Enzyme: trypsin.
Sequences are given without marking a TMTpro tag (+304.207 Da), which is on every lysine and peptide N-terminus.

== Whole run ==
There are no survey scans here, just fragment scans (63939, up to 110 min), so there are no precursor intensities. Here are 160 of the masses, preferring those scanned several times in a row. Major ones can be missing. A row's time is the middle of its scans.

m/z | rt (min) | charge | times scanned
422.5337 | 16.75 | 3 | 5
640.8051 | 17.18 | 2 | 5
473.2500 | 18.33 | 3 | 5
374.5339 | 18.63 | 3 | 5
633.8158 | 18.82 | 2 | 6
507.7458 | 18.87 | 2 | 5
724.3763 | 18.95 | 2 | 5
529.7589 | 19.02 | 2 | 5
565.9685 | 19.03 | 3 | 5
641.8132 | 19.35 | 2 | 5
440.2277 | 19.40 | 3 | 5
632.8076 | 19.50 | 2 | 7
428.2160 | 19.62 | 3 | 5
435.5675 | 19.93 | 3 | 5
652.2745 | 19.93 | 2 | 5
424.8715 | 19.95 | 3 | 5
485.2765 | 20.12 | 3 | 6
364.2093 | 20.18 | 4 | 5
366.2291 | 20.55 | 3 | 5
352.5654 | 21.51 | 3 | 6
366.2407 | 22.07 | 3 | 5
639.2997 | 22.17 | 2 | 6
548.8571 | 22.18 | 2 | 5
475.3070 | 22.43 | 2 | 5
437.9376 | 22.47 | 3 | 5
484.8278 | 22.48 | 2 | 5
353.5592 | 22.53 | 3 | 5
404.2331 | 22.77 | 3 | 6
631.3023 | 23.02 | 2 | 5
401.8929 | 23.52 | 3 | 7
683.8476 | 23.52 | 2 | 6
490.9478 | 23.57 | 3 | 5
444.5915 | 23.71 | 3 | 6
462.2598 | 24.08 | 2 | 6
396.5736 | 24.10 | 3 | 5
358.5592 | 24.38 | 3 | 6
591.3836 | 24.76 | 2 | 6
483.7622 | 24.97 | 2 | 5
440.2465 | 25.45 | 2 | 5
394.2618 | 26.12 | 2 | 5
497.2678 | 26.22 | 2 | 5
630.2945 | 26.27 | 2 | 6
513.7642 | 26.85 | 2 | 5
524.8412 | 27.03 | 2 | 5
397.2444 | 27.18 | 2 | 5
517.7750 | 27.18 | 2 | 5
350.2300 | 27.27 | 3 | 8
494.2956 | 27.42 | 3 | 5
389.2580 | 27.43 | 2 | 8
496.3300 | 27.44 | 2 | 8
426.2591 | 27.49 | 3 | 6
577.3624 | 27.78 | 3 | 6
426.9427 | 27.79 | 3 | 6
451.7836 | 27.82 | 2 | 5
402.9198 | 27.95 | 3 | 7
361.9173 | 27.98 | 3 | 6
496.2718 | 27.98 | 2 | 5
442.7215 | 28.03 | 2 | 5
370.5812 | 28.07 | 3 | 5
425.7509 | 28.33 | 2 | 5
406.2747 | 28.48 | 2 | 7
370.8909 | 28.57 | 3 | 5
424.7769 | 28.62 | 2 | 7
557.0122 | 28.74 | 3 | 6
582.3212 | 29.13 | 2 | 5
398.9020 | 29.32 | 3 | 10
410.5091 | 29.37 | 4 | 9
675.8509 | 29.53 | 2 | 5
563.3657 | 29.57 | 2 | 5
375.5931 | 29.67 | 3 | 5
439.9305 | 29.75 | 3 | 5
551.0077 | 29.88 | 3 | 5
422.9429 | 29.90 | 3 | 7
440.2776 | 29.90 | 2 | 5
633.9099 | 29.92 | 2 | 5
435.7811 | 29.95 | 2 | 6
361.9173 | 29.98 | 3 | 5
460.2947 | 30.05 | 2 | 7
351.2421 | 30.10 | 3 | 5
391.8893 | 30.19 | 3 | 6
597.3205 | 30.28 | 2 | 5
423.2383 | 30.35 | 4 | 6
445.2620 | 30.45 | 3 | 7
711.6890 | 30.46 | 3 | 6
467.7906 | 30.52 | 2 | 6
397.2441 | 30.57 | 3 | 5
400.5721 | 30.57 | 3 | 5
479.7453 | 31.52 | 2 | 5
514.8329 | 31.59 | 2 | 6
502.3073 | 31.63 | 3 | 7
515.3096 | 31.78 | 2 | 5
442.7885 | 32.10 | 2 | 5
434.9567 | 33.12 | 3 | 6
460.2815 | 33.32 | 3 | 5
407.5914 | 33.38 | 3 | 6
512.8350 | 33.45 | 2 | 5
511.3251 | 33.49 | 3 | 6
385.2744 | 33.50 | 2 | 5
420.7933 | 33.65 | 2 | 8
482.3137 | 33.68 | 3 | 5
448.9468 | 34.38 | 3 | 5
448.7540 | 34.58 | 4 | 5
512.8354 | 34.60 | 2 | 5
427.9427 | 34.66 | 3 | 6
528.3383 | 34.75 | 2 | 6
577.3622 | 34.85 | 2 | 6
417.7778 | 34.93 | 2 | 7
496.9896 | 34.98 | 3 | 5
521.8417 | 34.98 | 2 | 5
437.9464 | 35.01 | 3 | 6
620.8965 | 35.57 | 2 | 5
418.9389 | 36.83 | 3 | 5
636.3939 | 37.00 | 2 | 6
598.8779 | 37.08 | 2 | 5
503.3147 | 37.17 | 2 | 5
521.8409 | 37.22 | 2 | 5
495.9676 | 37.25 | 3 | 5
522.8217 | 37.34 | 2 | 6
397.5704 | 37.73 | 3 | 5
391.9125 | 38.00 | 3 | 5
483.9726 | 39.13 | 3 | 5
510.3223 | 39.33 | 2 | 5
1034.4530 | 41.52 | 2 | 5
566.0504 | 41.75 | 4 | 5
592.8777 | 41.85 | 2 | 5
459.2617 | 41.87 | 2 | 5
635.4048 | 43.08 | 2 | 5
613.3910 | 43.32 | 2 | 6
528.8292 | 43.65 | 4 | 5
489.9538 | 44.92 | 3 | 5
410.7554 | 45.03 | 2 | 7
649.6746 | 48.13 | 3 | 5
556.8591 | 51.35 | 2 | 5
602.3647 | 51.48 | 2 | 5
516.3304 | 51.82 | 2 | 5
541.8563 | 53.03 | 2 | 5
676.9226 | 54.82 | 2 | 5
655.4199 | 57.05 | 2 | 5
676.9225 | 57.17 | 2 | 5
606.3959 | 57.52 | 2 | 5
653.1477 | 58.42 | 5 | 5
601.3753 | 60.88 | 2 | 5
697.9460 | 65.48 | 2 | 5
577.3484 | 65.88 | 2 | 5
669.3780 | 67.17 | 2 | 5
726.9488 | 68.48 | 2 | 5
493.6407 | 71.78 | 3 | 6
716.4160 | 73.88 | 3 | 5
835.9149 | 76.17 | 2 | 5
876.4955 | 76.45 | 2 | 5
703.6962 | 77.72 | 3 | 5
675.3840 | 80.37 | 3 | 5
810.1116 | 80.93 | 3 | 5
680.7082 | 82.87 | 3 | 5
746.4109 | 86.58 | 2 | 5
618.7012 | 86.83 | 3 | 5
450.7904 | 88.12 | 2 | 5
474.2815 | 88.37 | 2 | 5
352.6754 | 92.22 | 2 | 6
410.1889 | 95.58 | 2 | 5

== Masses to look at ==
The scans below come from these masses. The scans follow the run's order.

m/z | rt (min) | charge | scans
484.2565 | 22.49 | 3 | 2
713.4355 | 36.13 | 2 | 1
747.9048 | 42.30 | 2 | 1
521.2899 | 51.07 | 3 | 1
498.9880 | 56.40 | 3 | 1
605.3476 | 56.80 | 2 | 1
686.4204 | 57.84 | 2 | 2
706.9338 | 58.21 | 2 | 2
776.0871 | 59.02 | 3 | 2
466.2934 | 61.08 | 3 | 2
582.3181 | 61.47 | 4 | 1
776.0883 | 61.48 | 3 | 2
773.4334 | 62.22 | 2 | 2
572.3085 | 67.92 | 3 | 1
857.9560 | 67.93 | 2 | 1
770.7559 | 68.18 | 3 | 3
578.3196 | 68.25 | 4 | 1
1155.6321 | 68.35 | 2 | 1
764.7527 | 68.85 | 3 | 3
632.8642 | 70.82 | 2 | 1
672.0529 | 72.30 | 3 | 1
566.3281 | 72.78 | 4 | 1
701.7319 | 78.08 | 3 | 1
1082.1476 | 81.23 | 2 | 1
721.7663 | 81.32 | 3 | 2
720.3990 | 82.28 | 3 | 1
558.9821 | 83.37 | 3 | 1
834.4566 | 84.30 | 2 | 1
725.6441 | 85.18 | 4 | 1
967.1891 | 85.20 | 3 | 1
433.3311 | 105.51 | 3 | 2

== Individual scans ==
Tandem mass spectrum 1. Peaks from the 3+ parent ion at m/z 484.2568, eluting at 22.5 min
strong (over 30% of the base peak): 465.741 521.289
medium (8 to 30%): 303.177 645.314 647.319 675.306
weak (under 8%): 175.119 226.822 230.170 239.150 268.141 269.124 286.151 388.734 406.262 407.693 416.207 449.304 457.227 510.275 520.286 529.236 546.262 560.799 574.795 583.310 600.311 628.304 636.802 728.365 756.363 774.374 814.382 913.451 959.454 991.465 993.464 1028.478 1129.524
Candidate sequences: {"TDVRENEQR": 0.99}
Peaks accounted for:
| m/z | ion |
|---|---|
| 175.12 | y1 |
| 286.15 | y2-NH3 |
| 303.18 | y2 |
| 388.73 | b4(2+) |
| 406.26 | b1 |
| 407.69 | y6-NH3(2+) |
| 416.21 | y6(2+) |
| 457.23 | y7-NH3(2+) |
| 465.74 | y7(2+) |
| 510.28 | b6(2+) |
| 521.29 | b2 |
| 529.24 | y4-NH3 |
| 546.26 | y4 |
| 574.80 | b7(2+) |
| 675.31 | y5 |
| 814.38 | y6-NH3 |
| 913.45 | y7-NH3 |
| 1028.48 | y8-NH3 |

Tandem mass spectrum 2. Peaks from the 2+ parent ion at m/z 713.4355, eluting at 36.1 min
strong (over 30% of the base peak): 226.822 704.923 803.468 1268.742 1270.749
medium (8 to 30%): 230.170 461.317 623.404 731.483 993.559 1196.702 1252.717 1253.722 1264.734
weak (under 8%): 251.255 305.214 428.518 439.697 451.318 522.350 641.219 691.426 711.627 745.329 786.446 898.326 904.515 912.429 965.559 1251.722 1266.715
Candidate sequences: {"RLGGDTAK": 0.95}
Peaks accounted for:
| m/z | ion |
|---|---|
| 305.21 | intact tag |
| 451.32 | y1 |
| 461.32 | b1 |
| 522.35 | y2 |
| 623.40 | y3 |
| 704.92 | parent-NH3(2+) |
| 786.45 | b5-NH3 |
| 803.47 | b5 |
| 904.52 | b6 |
| 965.56 | y7 |

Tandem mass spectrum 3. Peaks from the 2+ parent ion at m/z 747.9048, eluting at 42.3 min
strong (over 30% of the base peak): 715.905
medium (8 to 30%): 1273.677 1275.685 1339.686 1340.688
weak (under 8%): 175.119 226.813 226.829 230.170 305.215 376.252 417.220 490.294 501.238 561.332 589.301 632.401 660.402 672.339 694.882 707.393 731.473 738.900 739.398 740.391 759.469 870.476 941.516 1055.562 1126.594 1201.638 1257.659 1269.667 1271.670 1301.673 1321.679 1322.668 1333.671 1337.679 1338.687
Candidate sequences: {"ANAVVM[Oxidation]ATGGAGR": 0.90}
Peaks accounted for:
| m/z | ion |
|---|---|
| 175.12 | y1 |
| 305.22 | intact tag |
| 376.25 | b1 |
| 417.22 | y5 |
| 490.29 | b2 |
| 501.24 | y6-NH3 |
| 561.33 | b3 |
| 589.30 | y7 |
| 632.40 | a4 |
| 660.40 | b4 |
| 672.34 | y8-CH4SO |
| 715.91 | parent-CH4SO(2+) |
| 731.47 | a5 |
| 738.90 | parent-H2O(2+) |
| 739.40 | parent-NH3(2+) |
| 759.47 | b5 |
| 870.48 | y10-CH4SO |
| 941.52 | y11-CH4SO |
| 1055.56 | y12-CH4SO |

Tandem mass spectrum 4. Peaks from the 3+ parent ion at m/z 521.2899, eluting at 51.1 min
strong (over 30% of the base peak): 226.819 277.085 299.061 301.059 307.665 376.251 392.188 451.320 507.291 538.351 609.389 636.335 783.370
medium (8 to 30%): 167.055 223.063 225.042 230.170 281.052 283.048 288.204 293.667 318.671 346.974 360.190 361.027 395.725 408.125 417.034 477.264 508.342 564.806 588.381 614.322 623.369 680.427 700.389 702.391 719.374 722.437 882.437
Candidate sequences: {"AMEM[Oxidation]VAASK": 0.99}
Peaks accounted for:
| m/z | ion |
|---|---|
| 277.09 | internal EM[Oxidation] |
| 376.25 | b1 |
| 408.13 | internal MEM[Oxidation] |
| 451.32 | y1 |
| 507.29 | b2 |
| 538.35 | y2 |
| 609.39 | y3 |
| 636.34 | b3 |
| 680.43 | y4 |
| 719.37 | b4-CH4SO |
| 783.37 | b4 |
| 882.44 | b5 |

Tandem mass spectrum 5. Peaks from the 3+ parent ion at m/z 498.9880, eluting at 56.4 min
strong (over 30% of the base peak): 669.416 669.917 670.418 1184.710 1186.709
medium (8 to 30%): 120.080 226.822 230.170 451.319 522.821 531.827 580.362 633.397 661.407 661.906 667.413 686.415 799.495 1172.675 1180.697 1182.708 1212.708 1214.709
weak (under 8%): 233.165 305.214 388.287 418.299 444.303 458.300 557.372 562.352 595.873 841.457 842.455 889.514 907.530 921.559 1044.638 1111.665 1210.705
Candidate sequences: {"LREIVEK": 0.95}
Peaks accounted for:
| m/z | ion |
|---|---|
| 305.21 | intact tag |
| 418.30 | b1 |
| 451.32 | y1 |
| 458.30 | b5(2+) |
| 522.82 | b6(2+) |
| 557.37 | b2-NH3 |
| 562.35 | y2-H2O |
| 580.36 | y2 |
| 686.42 | b3-NH3 |
| 799.50 | b4-NH3 |
| 921.56 | y5 |
| 1044.64 | b6 |

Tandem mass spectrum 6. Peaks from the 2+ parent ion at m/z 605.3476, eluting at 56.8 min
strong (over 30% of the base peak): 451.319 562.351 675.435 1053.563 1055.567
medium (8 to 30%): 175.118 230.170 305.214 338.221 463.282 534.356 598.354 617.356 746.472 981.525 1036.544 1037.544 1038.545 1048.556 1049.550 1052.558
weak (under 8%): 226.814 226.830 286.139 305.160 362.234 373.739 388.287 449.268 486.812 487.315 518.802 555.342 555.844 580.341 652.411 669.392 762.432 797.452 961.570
Candidate sequences: {"GSPALSAFR": 0.90}
Peaks accounted for:
| m/z | ion |
|---|---|
| 175.12 | y1 |
| 305.16 | y2-NH3 |
| 305.21 | intact tag |
| 362.23 | b1 |
| 449.27 | b2 |
| 617.36 | b4 |

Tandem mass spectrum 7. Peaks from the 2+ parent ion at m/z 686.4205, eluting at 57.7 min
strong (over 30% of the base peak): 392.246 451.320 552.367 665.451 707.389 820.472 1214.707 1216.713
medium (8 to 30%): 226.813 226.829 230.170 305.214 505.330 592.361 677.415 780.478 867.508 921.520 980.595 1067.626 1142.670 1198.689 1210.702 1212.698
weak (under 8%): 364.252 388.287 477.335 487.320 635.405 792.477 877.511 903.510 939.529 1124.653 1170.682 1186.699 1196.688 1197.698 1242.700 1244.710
Candidate sequences: {"SLSDITK": 0.99}
Peaks accounted for:
| m/z | ion |
|---|---|
| 305.21 | intact tag |
| 364.25 | a1 |
| 392.25 | b1 |
| 451.32 | y1 |
| 477.34 | a2 |
| 487.32 | b2-H2O |
| 505.33 | b2 |
| 552.37 | y2 |
| 592.36 | b3 |
| 665.45 | y3 |
| 677.42 | parent-H2O(2+) |
| 707.39 | b4 |
| 780.48 | y4 |
| 792.48 | a5 |
| 820.47 | b5 |
| 867.51 | y5 |
| 903.51 | b6-H2O |
| 921.52 | b6 |
| 980.60 | y6 |

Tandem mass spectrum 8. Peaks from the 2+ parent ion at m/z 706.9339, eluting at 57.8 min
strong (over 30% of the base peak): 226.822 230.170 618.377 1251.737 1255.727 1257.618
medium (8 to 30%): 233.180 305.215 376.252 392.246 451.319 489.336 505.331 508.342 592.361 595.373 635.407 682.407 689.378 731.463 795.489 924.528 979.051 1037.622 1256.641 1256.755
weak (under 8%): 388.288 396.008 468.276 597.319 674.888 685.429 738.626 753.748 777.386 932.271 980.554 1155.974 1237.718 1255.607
Candidate sequences: {"ALELSSGK": 0.99}
Peaks accounted for:
| m/z | ion |
|---|---|
| 305.22 | intact tag |
| 376.25 | b1 |
| 451.32 | y1 |
| 489.34 | b2 |
| 508.34 | y2 |
| 595.37 | y3 |
| 618.38 | b3 |
| 682.41 | y4 |
| 731.46 | b4 |
| 795.49 | y5 |
| 924.53 | y6 |
| 1037.62 | y7 |

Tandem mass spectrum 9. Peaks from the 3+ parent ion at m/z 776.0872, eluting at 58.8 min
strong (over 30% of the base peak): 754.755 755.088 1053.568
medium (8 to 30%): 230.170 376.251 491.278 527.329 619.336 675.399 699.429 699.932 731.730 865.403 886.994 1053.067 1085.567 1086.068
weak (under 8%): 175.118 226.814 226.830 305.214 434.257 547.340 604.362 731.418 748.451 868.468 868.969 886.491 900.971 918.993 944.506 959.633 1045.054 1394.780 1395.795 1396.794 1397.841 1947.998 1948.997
Candidate sequences: {"ADGAMDAGNM[Oxidation]LKPALAR": 0.90}
Peaks accounted for:
| m/z | ion |
|---|---|
| 175.12 | y1 |
| 305.21 | intact tag |
| 376.25 | b1 |
| 491.28 | b2 |
| 527.33 | y5 |
| 619.34 | b4 |
| 754.76 | parent-CH4SO(3+) |
| 755.09 | parent-CH4SO(3+) M+1 |
| 865.40 | b6 |
| 959.63 | y6 |

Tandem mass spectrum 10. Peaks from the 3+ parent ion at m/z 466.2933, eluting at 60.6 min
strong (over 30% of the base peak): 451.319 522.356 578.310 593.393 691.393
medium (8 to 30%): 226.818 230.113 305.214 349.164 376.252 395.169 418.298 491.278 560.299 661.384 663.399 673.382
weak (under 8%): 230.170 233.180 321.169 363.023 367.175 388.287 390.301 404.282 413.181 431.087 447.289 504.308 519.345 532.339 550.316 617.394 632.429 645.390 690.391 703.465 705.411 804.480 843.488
Candidate sequences: {"ADSLIAAK": 0.99}
Peaks accounted for:
| m/z | ion |
|---|---|
| 305.21 | intact tag |
| 376.25 | b1 |
| 451.32 | y1 |
| 491.28 | b2 |
| 522.36 | y2 |
| 550.32 | a3 |
| 560.30 | b3-H2O |
| 578.31 | b3 |
| 593.39 | y3 |
| 663.40 | a4 |
| 673.38 | b4-H2O |
| 691.39 | b4 |
| 804.48 | b5 |

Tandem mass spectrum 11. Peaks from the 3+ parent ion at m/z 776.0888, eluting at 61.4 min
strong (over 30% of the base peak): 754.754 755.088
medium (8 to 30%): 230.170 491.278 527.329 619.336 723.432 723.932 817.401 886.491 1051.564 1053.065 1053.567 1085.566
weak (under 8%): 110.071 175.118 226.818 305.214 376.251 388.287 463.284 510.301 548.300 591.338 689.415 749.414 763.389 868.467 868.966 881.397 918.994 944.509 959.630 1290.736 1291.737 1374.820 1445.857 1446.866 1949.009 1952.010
Same precursor as scan 9, but 3 min later. A modification may sit on another residue here, which would move the fragments between the two sites. Shared peaks include scan 9's b1, b2, b4, y1, y5 and y6.
Candidate sequences: {"ADGAM[Oxidation]DAGNMLKPALAR": 0.99}
Peaks accounted for:
| m/z | ion |
|---|---|
| 175.12 | y1 |
| 305.21 | intact tag |
| 376.25 | b1 |
| 463.28 | a2 |
| 491.28 | b2 |
| 510.30 | y5-NH3 |
| 527.33 | y5 |
| 548.30 | b3 |
| 591.34 | a4 |
| 619.34 | b4 |
| 723.43 | y11(2+) |
| 723.93 | y11(2+) M+1 |
| 754.75 | parent-CH4SO(3+) |
| 755.09 | parent-CH4SO(3+) M+1 |
| 817.40 | b6-CH4SO |
| 881.40 | b6 |
| 959.63 | y6 |
| 1374.82 | y10 |
| 1445.86 | y11 |
| 1446.87 | y11 M+1 |

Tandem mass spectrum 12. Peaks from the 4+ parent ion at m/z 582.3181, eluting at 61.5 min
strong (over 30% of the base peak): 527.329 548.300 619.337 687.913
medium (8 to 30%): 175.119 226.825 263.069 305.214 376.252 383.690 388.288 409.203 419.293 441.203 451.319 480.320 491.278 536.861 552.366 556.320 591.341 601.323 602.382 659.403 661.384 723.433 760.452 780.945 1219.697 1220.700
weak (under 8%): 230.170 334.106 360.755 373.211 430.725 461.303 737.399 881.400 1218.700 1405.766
The same neutral mass as scan 11, in a different charge state and at about the same time. Shared peaks include scan 11's b1, b2, b3, b4, b6, y1, y5 and y11(2+).
Candidate sequences: {"ADGAM[Oxidation]DAGNMLKPALAR": 0.99}
Peaks accounted for:
| m/z | ion |
|---|---|
| 175.12 | y1 |
| 263.07 | internal M[Oxidation]D |
| 305.21 | intact tag |
| 334.11 | internal AM[Oxidation]D |
| 376.25 | b1 |
| 480.32 | y6(2+) |
| 491.28 | b2 |
| 527.33 | y5 |
| 536.86 | y7(2+) |
| 548.30 | b3 |
| 591.34 | a4 |
| 601.32 | b4-H2O |
| 602.38 | y8(2+) |
| 619.34 | b4 |
| 659.40 | y9(2+) |
| 687.91 | y10(2+) |
| 723.43 | y11(2+) |
| 780.95 | y12(2+) |
| 881.40 | b6 |

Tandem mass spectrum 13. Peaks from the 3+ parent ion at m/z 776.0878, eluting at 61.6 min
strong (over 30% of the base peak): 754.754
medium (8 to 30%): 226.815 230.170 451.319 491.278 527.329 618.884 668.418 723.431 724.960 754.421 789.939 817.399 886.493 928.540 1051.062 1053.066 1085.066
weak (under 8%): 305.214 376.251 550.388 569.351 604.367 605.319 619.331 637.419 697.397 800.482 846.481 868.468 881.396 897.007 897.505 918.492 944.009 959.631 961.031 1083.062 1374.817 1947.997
The same neutral mass as scan 12, in a different charge state and at about the same time. Shared peaks include that scan's b1, b2, b4, b6, y5 and y11(2+).
Candidate sequences: {"ADGAM[Oxidation]DAGNMLKPALAR": 0.90}
Peaks accounted for:
| m/z | ion |
|---|---|
| 305.21 | intact tag |
| 376.25 | b1 |
| 491.28 | b2 |
| 527.33 | y5 |
| 619.33 | b4 |
| 723.43 | y11(2+) |
| 754.75 | parent-CH4SO(3+) |
| 817.40 | b6-CH4SO |
| 881.40 | b6 |
| 886.49 | y15-CH4SO(2+) |
| 918.49 | y15(2+) |
| 959.63 | y6 |
| 1374.82 | y10 |
Probable co-eluting peptide: NADVAKGEAGGITQHIGAYSVK, 4+, precursor 775.44. Ions: y1 451.32, y2 550.39, b3 605.32, y3 637.42, y4 800.48, y6 928.54

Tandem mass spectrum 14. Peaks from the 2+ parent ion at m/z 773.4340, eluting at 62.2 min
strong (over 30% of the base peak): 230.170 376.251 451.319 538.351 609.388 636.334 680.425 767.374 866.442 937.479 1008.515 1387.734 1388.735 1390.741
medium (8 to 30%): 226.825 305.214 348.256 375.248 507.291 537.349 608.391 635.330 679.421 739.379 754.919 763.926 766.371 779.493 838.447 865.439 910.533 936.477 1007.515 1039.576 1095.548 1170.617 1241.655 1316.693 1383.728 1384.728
Relative to scan 4, this peptide measures about 15.99 Da lighter. Recurring here: that scan's b1, b2, b3, y1, y2, y3 and y4. Shifted by that mass: that scan's b4 to 767.37, b5 to 866.44.
Candidate sequences: {"AMEMVAASK": 0.99}
Peaks accounted for:
| m/z | ion |
|---|---|
| 305.21 | intact tag |
| 348.26 | a1 |
| 376.25 | b1 |
| 451.32 | y1 |
| 507.29 | b2 |
| 538.35 | y2 |
| 609.39 | y3 |
| 636.33 | b3 |
| 680.43 | y4 |
| 739.38 | a4 |
| 767.37 | b4 |
| 779.49 | y5 |
| 838.45 | a5 |
| 866.44 | b5 |
| 910.53 | y6 |
| 937.48 | b6 |
| 1008.52 | b7 |
| 1039.58 | y7 |
| 1095.55 | b8 |
| 1170.62 | y8 |

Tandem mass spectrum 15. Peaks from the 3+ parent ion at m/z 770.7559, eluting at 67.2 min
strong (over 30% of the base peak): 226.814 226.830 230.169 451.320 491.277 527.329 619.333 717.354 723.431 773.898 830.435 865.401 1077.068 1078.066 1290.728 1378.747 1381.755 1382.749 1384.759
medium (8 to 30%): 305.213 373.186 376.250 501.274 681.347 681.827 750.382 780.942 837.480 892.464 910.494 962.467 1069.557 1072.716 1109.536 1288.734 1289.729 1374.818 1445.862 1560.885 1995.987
Against scan 9, the neutral mass is about 15.99 Da lighter. Shared peaks include that scan's b1, b2, b4, b6 and y5.
Candidate sequences: {"ADGAMDAGNMLKPALAR": 0.99}
Peaks accounted for:
| m/z | ion |
|---|---|
| 305.21 | intact tag |
| 376.25 | b1 |
| 491.28 | b2 |
| 527.33 | y5 |
| 619.33 | b4 |
| 723.43 | y11(2+) |
| 750.38 | b5 |
| 780.94 | y12(2+) |
| 865.40 | b6 |
| 892.46 | b12(2+) |
| 910.49 | y15(2+) |
| 1072.72 | y7 |
| 1374.82 | y10 |
| 1445.86 | y11 |
| 1560.89 | y12 |

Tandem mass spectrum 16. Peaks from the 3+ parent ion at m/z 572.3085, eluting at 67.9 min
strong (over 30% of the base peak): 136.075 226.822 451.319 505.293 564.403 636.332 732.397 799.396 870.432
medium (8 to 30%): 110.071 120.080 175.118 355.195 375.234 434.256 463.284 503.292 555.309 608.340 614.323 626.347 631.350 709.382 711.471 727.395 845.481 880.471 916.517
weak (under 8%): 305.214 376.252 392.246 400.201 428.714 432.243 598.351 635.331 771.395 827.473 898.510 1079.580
Candidate sequences: {"EAMYALTQQSLR": 0.99}
Peaks accounted for:
| m/z | ion |
|---|---|
| 136.08 | Y immonium |
| 175.12 | y1 |
| 305.21 | intact tag |
| 375.23 | y3 |
| 434.26 | b1 |
| 503.29 | y4 |
| 505.29 | b2 |
| 608.34 | a3 |
| 614.32 | y5-NH3 |
| 631.35 | y5 |
| 636.33 | b3 |
| 732.40 | y6 |
| 771.40 | a4 |
| 799.40 | b4 |
| 827.47 | y7-H2O |
| 845.48 | y7 |
| 870.43 | b5 |
| 898.51 | y8-H2O |
| 916.52 | y8 |
| 1079.58 | y9 |

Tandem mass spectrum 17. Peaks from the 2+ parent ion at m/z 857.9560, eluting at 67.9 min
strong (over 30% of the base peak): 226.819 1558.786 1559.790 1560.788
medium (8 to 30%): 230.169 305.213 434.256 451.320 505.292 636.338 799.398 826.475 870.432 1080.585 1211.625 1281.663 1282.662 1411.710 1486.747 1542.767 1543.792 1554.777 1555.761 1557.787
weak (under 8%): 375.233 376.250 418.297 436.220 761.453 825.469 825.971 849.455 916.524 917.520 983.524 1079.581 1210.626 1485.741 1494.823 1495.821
The same neutral mass as scan 16, in a different charge state and at about the same time. Recurring here: scan 16's b1, b2, b3, b4, b5, y3, y8 and y9.
Candidate sequences: {"EAMYALTQQSLR": 0.99}
Peaks accounted for:
| m/z | ion |
|---|---|
| 305.21 | intact tag |
| 375.23 | y3 |
| 434.26 | b1 |
| 505.29 | b2 |
| 636.34 | b3 |
| 799.40 | b4 |
| 849.46 | parent-NH3(2+) |
| 870.43 | b5 |
| 916.52 | y8 |
| 983.52 | b6 |
| 1079.58 | y9 |
| 1210.63 | y10 |
| 1281.66 | y11 |

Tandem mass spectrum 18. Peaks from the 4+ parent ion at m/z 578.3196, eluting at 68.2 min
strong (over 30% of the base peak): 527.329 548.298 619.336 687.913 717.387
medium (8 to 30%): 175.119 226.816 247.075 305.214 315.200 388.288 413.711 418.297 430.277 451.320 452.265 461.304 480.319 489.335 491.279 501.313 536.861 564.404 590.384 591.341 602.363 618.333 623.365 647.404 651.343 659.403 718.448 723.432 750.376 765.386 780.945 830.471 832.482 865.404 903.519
The same neutral mass as scan 15, at another charge. The peaks in common include that scan's b2, b4, b5, b6, y5, y11(2+) and y12(2+).
Candidate sequences: {"ADGAMDAGNMLKPALAR": 0.99}
Peaks accounted for:
| m/z | ion |
|---|---|
| 175.12 | y1 |
| 247.08 | internal MD |
| 305.21 | intact tag |
| 430.28 | y4 |
| 480.32 | y6(2+) |
| 491.28 | b2 |
| 527.33 | y5 |
| 536.86 | y7(2+) |
| 548.30 | b3 |
| 591.34 | a4 |
| 619.34 | b4 |
| 659.40 | y9(2+) |
| 687.91 | y10(2+) |
| 723.43 | y11(2+) |
| 750.38 | b5 |
| 780.95 | y12(2+) |
| 865.40 | b6 |
Probable co-eluting peptide: LATGANALDTAAAIR, 3+, precursor 578.33. Ions: b2 489.34, y5 501.31, b3 590.38, y6 602.36, b4 647.40, y7 717.39, y8 830.47, b6 832.48, b7 903.52

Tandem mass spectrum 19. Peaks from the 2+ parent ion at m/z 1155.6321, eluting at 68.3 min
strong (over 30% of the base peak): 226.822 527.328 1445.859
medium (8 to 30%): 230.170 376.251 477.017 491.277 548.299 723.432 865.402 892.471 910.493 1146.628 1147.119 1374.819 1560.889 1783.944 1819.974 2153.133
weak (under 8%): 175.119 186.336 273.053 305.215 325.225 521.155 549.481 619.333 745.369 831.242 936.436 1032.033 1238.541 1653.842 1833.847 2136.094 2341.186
The same neutral mass as scan 18, at another charge and at about the same time. The peaks in common include that scan's b2, b3, b4, b6, y1, y5 and y11(2+).
Candidate sequences: {"ADGAMDAGNMLKPALAR": 0.99}
Peaks accounted for:
| m/z | ion |
|---|---|
| 175.12 | y1 |
| 305.22 | intact tag |
| 376.25 | b1 |
| 491.28 | b2 |
| 527.33 | y5 |
| 548.30 | b3 |
| 619.33 | b4 |
| 723.43 | y11(2+) |
| 865.40 | b6 |
| 892.47 | b12(2+) |
| 910.49 | y15(2+) |
| 936.44 | b7 |
| 1146.63 | parent-H2O(2+) |
| 1147.12 | parent-NH3(2+) |
| 1238.54 | b10 |
| 1374.82 | y10 |
| 1445.86 | y11 |
| 1560.89 | y12 |
| 1783.94 | b12 |
| 1819.97 | y15 |

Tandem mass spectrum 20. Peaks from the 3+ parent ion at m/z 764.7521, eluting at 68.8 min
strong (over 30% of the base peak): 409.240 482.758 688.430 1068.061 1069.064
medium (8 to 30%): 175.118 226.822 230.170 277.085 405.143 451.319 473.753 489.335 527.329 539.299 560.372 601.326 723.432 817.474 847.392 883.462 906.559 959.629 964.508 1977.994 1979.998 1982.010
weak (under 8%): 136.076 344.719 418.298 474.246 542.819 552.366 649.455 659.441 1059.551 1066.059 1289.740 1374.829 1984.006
Candidate sequences: {"AD[Dehydrated]GAMDAGNMLKPALAR": 0.35}
Peaks accounted for:
| m/z | ion |
|---|---|
| 175.12 | y1 |
| 527.33 | y5 |
| 601.33 | b4 |
| 723.43 | y11(2+) |
| 847.39 | b6 |
| 883.46 | b12(2+) |
| 959.63 | y6 |
| 1374.83 | y10 |

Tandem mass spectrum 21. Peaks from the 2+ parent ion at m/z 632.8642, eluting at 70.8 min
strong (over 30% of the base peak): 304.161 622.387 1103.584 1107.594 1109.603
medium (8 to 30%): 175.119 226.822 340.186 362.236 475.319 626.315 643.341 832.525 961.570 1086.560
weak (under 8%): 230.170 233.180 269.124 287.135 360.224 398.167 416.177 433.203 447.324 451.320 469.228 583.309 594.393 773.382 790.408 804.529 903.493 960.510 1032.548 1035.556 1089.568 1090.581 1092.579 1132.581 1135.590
Candidate sequences: {"GLFPIEER": 0.99}
Peaks accounted for:
| m/z | ion |
|---|---|
| 175.12 | y1 |
| 287.14 | y2-NH3 |
| 304.16 | y2 |
| 340.19 | internal PIE |
| 362.24 | b1 |
| 416.18 | y3-NH3 |
| 433.20 | y3 |
| 447.32 | a2 |
| 469.23 | internal PIEE |
| 475.32 | b2 |
| 594.39 | a3 |
| 622.39 | b3 |
| 626.32 | y5-NH3 |
| 643.34 | y5 |
| 773.38 | y6-NH3 |
| 790.41 | y6 |
| 804.53 | a5 |
| 832.53 | b5 |
| 903.49 | y7 |
| 961.57 | b6 |

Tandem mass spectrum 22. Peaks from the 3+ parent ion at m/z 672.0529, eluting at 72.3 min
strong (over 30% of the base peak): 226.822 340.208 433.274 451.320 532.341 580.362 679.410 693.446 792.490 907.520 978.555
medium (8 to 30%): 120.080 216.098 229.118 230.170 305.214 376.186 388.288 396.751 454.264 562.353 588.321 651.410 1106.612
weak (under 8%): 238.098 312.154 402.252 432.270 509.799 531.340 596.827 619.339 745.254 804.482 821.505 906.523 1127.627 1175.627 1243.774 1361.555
Candidate sequences: {"QVFLDAQSQLEK": 0.99}
Peaks accounted for:
| m/z | ion |
|---|---|
| 120.08 | F immonium |
| 216.10 | internal QS |
| 229.12 | internal LD |
| 305.21 | intact tag |
| 376.19 | internal FLD |
| 402.25 | y4-H2O(2+) |
| 433.27 | b1 |
| 451.32 | y1 |
| 509.80 | y6-H2O(2+) |
| 532.34 | b2 |
| 562.35 | y2-H2O |
| 580.36 | y2 |
| 651.41 | a3 |
| 679.41 | b3 |
| 693.45 | y3 |
| 792.49 | b4 |
| 804.48 | y4-NH3 |
| 821.51 | y4 |
| 907.52 | b5 |
| 978.56 | b6 |
| 1106.61 | b7 |
| 1175.63 | b8-H2O |

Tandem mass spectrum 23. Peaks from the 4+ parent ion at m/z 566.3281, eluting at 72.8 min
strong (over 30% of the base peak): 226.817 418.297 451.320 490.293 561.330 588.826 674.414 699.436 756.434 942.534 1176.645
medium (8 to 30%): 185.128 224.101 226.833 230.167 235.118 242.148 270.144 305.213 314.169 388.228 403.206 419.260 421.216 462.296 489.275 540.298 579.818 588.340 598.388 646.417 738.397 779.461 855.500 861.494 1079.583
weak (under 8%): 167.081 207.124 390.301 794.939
Candidate sequences: {"NAALLAEVPHSVPAVTVNR": 0.99}
Peaks accounted for:
| m/z | ion |
|---|---|
| 185.13 | internal AL |
| 207.12 | internal PH-CO |
| 235.12 | internal PH |
| 305.21 | intact tag |
| 314.17 | internal LAE |
| 388.23 | y3 |
| 419.26 | b1 |
| 421.22 | internal VPHS |
| 462.30 | a2 |
| 489.28 | y4 |
| 490.29 | b2 |
| 540.30 | y10(2+) |
| 561.33 | b3 |
| 579.82 | y11-H2O(2+) |
| 588.34 | y5 |
| 588.83 | y11(2+) |
| 646.42 | a4 |
| 674.41 | b4 |
| 738.40 | y14(2+) |
| 756.43 | y7 |
| 794.94 | y15(2+) |
| 855.50 | y8 |
| 942.53 | y9 |
| 1079.58 | y10 |
| 1176.65 | y11 |

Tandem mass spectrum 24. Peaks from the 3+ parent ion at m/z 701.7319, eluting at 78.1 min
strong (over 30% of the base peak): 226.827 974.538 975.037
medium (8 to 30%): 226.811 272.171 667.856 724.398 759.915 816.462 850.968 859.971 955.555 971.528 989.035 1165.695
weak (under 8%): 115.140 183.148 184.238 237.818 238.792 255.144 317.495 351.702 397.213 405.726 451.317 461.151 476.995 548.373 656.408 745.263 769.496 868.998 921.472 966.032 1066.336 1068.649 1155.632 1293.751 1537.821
Candidate sequences: {"SFRDQPLGELALSIPR": 0.85}
Peaks accounted for:
| m/z | ion |
|---|---|
| 255.14 | y2-NH3 |
| 272.17 | y2 |
| 397.21 | b4-NH3(2+) |
| 405.73 | b4(2+) |
| 656.41 | y6 |
| 667.86 | b9(2+) |
| 724.40 | b10(2+) |
| 759.92 | b11(2+) |
| 769.50 | y7 |
| 816.46 | b12(2+) |
| 850.97 | b13-H2O(2+) |
| 859.97 | b13(2+) |
| 921.47 | b5-NH3 |
| 955.56 | y9 |
| 1068.65 | y10 |
| 1165.70 | y11 |
| 1293.75 | y12 |

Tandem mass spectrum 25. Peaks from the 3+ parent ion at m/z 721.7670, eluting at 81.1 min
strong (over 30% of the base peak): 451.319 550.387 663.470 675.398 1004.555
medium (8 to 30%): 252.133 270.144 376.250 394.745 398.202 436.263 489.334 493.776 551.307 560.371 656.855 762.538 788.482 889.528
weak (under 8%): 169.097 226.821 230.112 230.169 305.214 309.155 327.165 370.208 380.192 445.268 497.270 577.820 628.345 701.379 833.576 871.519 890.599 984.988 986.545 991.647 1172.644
Candidate sequences: {"ALADITDPATGAVIVK": 0.99}
Peaks accounted for:
| m/z | ion |
|---|---|
| 169.10 | internal PA |
| 230.11 | internal ATG |
| 252.13 | internal PAT-H2O |
| 270.14 | internal PAT |
| 305.21 | intact tag |
| 327.17 | internal PATG |
| 376.25 | b1 |
| 398.20 | internal PATGA |
| 451.32 | y1 |
| 489.33 | b2 |
| 497.27 | internal PATGAV |
| 550.39 | y2 |
| 560.37 | b3 |
| 663.47 | y3 |
| 675.40 | b4 |
| 762.54 | y4 |
| 788.48 | b5 |
| 833.58 | y5 |
| 871.52 | b6-H2O |
| 889.53 | b6 |
| 890.60 | y6 |
| 986.55 | b7-H2O |
| 991.65 | y7 |
| 1004.56 | b7 |
| 1172.64 | b9 |

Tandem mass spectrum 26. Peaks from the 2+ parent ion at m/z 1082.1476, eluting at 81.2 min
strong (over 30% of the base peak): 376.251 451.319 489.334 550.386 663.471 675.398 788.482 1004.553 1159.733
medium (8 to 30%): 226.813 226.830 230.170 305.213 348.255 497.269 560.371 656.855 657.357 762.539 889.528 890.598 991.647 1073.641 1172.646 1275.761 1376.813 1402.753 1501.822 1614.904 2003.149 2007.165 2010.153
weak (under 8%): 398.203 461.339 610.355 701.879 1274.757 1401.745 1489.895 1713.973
The same neutral mass as scan 25, at another charge and at about the same time. Recurring here: scan 25's b7, b9, y1, y2, y3, y4, y6 and y7.
Candidate sequences: {"ALADITDPATGAVIVK": 0.99}
Peaks accounted for:
| m/z | ion |
|---|---|
| 305.21 | intact tag |
| 348.26 | a1 |
| 376.25 | b1 |
| 398.20 | internal PATGA |
| 451.32 | y1 |
| 461.34 | a2 |
| 489.33 | b2 |
| 497.27 | internal PATGAV |
| 550.39 | y2 |
| 560.37 | b3 |
| 663.47 | y3 |
| 675.40 | b4 |
| 762.54 | y4 |
| 788.48 | b5 |
| 889.53 | b6 |
| 890.60 | y6 |
| 991.65 | y7 |
| 1004.55 | b7 |
| 1073.64 | parent-NH3(2+) |
| 1159.73 | y9 |
| 1172.65 | b9 |
| 1274.76 | y10 |
| 1275.76 | y10 M+1 |
| 1401.75 | b12 |

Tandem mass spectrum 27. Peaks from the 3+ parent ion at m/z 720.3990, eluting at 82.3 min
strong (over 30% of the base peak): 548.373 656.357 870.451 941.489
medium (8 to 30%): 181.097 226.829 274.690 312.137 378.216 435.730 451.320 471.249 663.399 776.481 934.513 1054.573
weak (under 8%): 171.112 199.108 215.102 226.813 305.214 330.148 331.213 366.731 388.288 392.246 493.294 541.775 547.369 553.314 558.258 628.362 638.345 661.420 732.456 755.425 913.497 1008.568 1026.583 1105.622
Candidate sequences: {"STYVDALPTMIDPK": 0.99}
Peaks accounted for:
| m/z | ion |
|---|---|
| 171.11 | internal PT-CO |
| 181.10 | internal PT-H2O |
| 199.11 | internal PT |
| 215.10 | internal VD |
| 274.69 | y2(2+) |
| 305.21 | intact tag |
| 312.14 | internal PTM-H2O |
| 330.15 | internal PTM |
| 392.25 | b1 |
| 451.32 | y1 |
| 493.29 | b2 |
| 548.37 | y2 |
| 553.31 | y7(2+) |
| 558.26 | internal PTMID |
| 628.36 | a3 |
| 638.35 | b3-H2O |
| 656.36 | b3 |
| 663.40 | y3 |
| 755.43 | b4 |
| 776.48 | y4 |
| 870.45 | b5 |
| 913.50 | a6 |
| 941.49 | b6 |
| 1008.57 | y6 |
| 1026.58 | a7 |
| 1054.57 | b7 |
| 1105.62 | y7 |

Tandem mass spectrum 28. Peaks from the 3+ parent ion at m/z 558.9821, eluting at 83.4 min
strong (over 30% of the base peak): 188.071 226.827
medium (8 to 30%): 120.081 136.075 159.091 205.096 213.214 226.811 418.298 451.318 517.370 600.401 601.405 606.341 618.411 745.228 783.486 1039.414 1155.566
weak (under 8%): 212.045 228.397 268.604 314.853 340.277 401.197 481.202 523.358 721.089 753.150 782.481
Candidate sequences: not identified

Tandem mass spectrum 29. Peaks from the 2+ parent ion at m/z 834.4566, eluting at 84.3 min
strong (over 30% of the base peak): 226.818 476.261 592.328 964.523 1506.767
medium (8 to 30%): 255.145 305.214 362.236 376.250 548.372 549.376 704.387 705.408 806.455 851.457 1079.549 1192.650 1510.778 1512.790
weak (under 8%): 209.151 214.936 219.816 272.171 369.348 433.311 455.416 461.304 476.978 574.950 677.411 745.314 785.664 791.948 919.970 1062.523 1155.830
Candidate sequences: {"GVQN[Deamidated]FILDGFPR": 0.99}
Peaks accounted for:
| m/z | ion |
|---|---|
| 255.15 | y2-NH3 |
| 272.17 | y2 |
| 305.21 | intact tag |
| 362.24 | b1 |
| 433.31 | a2 |
| 461.30 | b2 |
| 476.26 | y4 |
| 704.39 | b4 |
| 851.46 | b5 |
| 1062.52 | y9-NH3 |
| 1079.55 | y9 |
| 1192.65 | b8 |

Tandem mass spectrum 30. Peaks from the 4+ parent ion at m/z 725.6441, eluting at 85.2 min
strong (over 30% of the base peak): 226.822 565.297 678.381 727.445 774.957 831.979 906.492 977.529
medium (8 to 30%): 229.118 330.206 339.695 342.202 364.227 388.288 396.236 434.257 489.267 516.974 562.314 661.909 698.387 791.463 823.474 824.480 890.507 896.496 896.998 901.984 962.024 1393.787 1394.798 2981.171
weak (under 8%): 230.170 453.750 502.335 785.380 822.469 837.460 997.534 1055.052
Candidate sequences: {"EMLLDAMENPEKYPQLTIR": 0.99}
Peaks accounted for:
| m/z | ion |
|---|---|
| 229.12 | internal LD |
| 342.20 | internal LLD |
| 364.23 | y6(2+) |
| 434.26 | b1 |
| 502.34 | y4 |
| 516.97 | y10(3+) |
| 565.30 | b2 |
| 661.91 | y8(2+) |
| 678.38 | b3 |
| 727.45 | y6 |
| 774.96 | y10(2+) |
| 791.46 | b4 |
| 822.47 | internal PEKY |
| 831.98 | y11(2+) |
| 890.51 | y7 |
| 896.50 | y12(2+) |
| 897.00 | y12(2+) M+1 |
| 906.49 | b5 |
| 962.02 | y13(2+) |
| 977.53 | b6 |
| 997.53 | y14(2+) |
| 1055.05 | y15(2+) |

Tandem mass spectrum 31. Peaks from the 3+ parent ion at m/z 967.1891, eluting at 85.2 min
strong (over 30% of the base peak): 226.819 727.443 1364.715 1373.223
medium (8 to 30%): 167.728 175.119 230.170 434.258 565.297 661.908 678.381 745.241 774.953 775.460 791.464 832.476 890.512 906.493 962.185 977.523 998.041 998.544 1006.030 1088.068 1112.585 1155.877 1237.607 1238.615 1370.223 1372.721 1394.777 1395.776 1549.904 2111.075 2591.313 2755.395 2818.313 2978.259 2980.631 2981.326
Same neutral mass as scan 30, in a different charge state and at about the same time. The peaks in common include scan 30's b3, b4, b5, b6, y6, y7, y8(2+) and y10(2+).
Candidate sequences: {"EMLLDAMENPEKYPQLTIR": 0.99}
Peaks accounted for:
| m/z | ion |
|---|---|
| 175.12 | y1 |
| 434.26 | b1 |
| 565.30 | b2 |
| 661.91 | y8(2+) |
| 678.38 | b3 |
| 727.44 | y6 |
| 774.95 | y10(2+) |
| 775.46 | y10(2+) M+1 |
| 791.46 | b4 |
| 890.51 | y7 |
| 906.49 | b5 |
| 977.52 | b6 |
| 1237.61 | b8 |
| 1238.62 | b8 M+1 |

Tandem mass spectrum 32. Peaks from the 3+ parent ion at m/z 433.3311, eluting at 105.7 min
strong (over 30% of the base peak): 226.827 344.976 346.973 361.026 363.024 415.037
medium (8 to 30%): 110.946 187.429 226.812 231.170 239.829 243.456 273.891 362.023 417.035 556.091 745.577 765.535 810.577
Candidate sequences: no peptide assigned

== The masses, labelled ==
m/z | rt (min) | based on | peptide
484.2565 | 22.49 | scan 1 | TDVRENEQR
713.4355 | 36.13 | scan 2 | RLGGDTAK
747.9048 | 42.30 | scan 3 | ANAVVM[Oxidation]ATGGAGR
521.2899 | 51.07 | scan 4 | AMEM[Oxidation]VAASK
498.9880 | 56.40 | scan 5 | LREIVEK
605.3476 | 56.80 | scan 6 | GSPALSAFR
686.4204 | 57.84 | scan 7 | SLSDITK
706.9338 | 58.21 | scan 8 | ALELSSGK
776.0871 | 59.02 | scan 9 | ADGAMDAGNM[Oxidation]LKPALAR
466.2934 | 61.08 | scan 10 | ADSLIAAK
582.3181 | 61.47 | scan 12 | ADGAM[Oxidation]DAGNMLKPALAR
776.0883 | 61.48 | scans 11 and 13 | ADGAM[Oxidation]DAGNMLKPALAR
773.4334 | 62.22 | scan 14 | AMEMVAASK
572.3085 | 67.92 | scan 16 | EAMYALTQQSLR
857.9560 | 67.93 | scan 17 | EAMYALTQQSLR
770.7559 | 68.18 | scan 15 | ADGAMDAGNMLKPALAR
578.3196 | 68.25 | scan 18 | ADGAMDAGNMLKPALAR
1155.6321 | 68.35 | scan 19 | ADGAMDAGNMLKPALAR
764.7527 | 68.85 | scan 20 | AD[Dehydrated]GAMDAGNMLKPALAR (only a guess)
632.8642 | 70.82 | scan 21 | GLFPIEER
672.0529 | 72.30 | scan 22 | QVFLDAQSQLEK
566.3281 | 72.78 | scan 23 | NAALLAEVPHSVPAVTVNR
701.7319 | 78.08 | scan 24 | SFRDQPLGELALSIPR
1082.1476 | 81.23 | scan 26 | ALADITDPATGAVIVK
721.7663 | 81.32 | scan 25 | ALADITDPATGAVIVK
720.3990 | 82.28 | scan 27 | STYVDALPTMIDPK
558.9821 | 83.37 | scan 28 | no label
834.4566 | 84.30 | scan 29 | GVQN[Deamidated]FILDGFPR
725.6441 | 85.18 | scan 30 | EMLLDAMENPEKYPQLTIR
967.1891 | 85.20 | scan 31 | EMLLDAMENPEKYPQLTIR
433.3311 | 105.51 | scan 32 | no label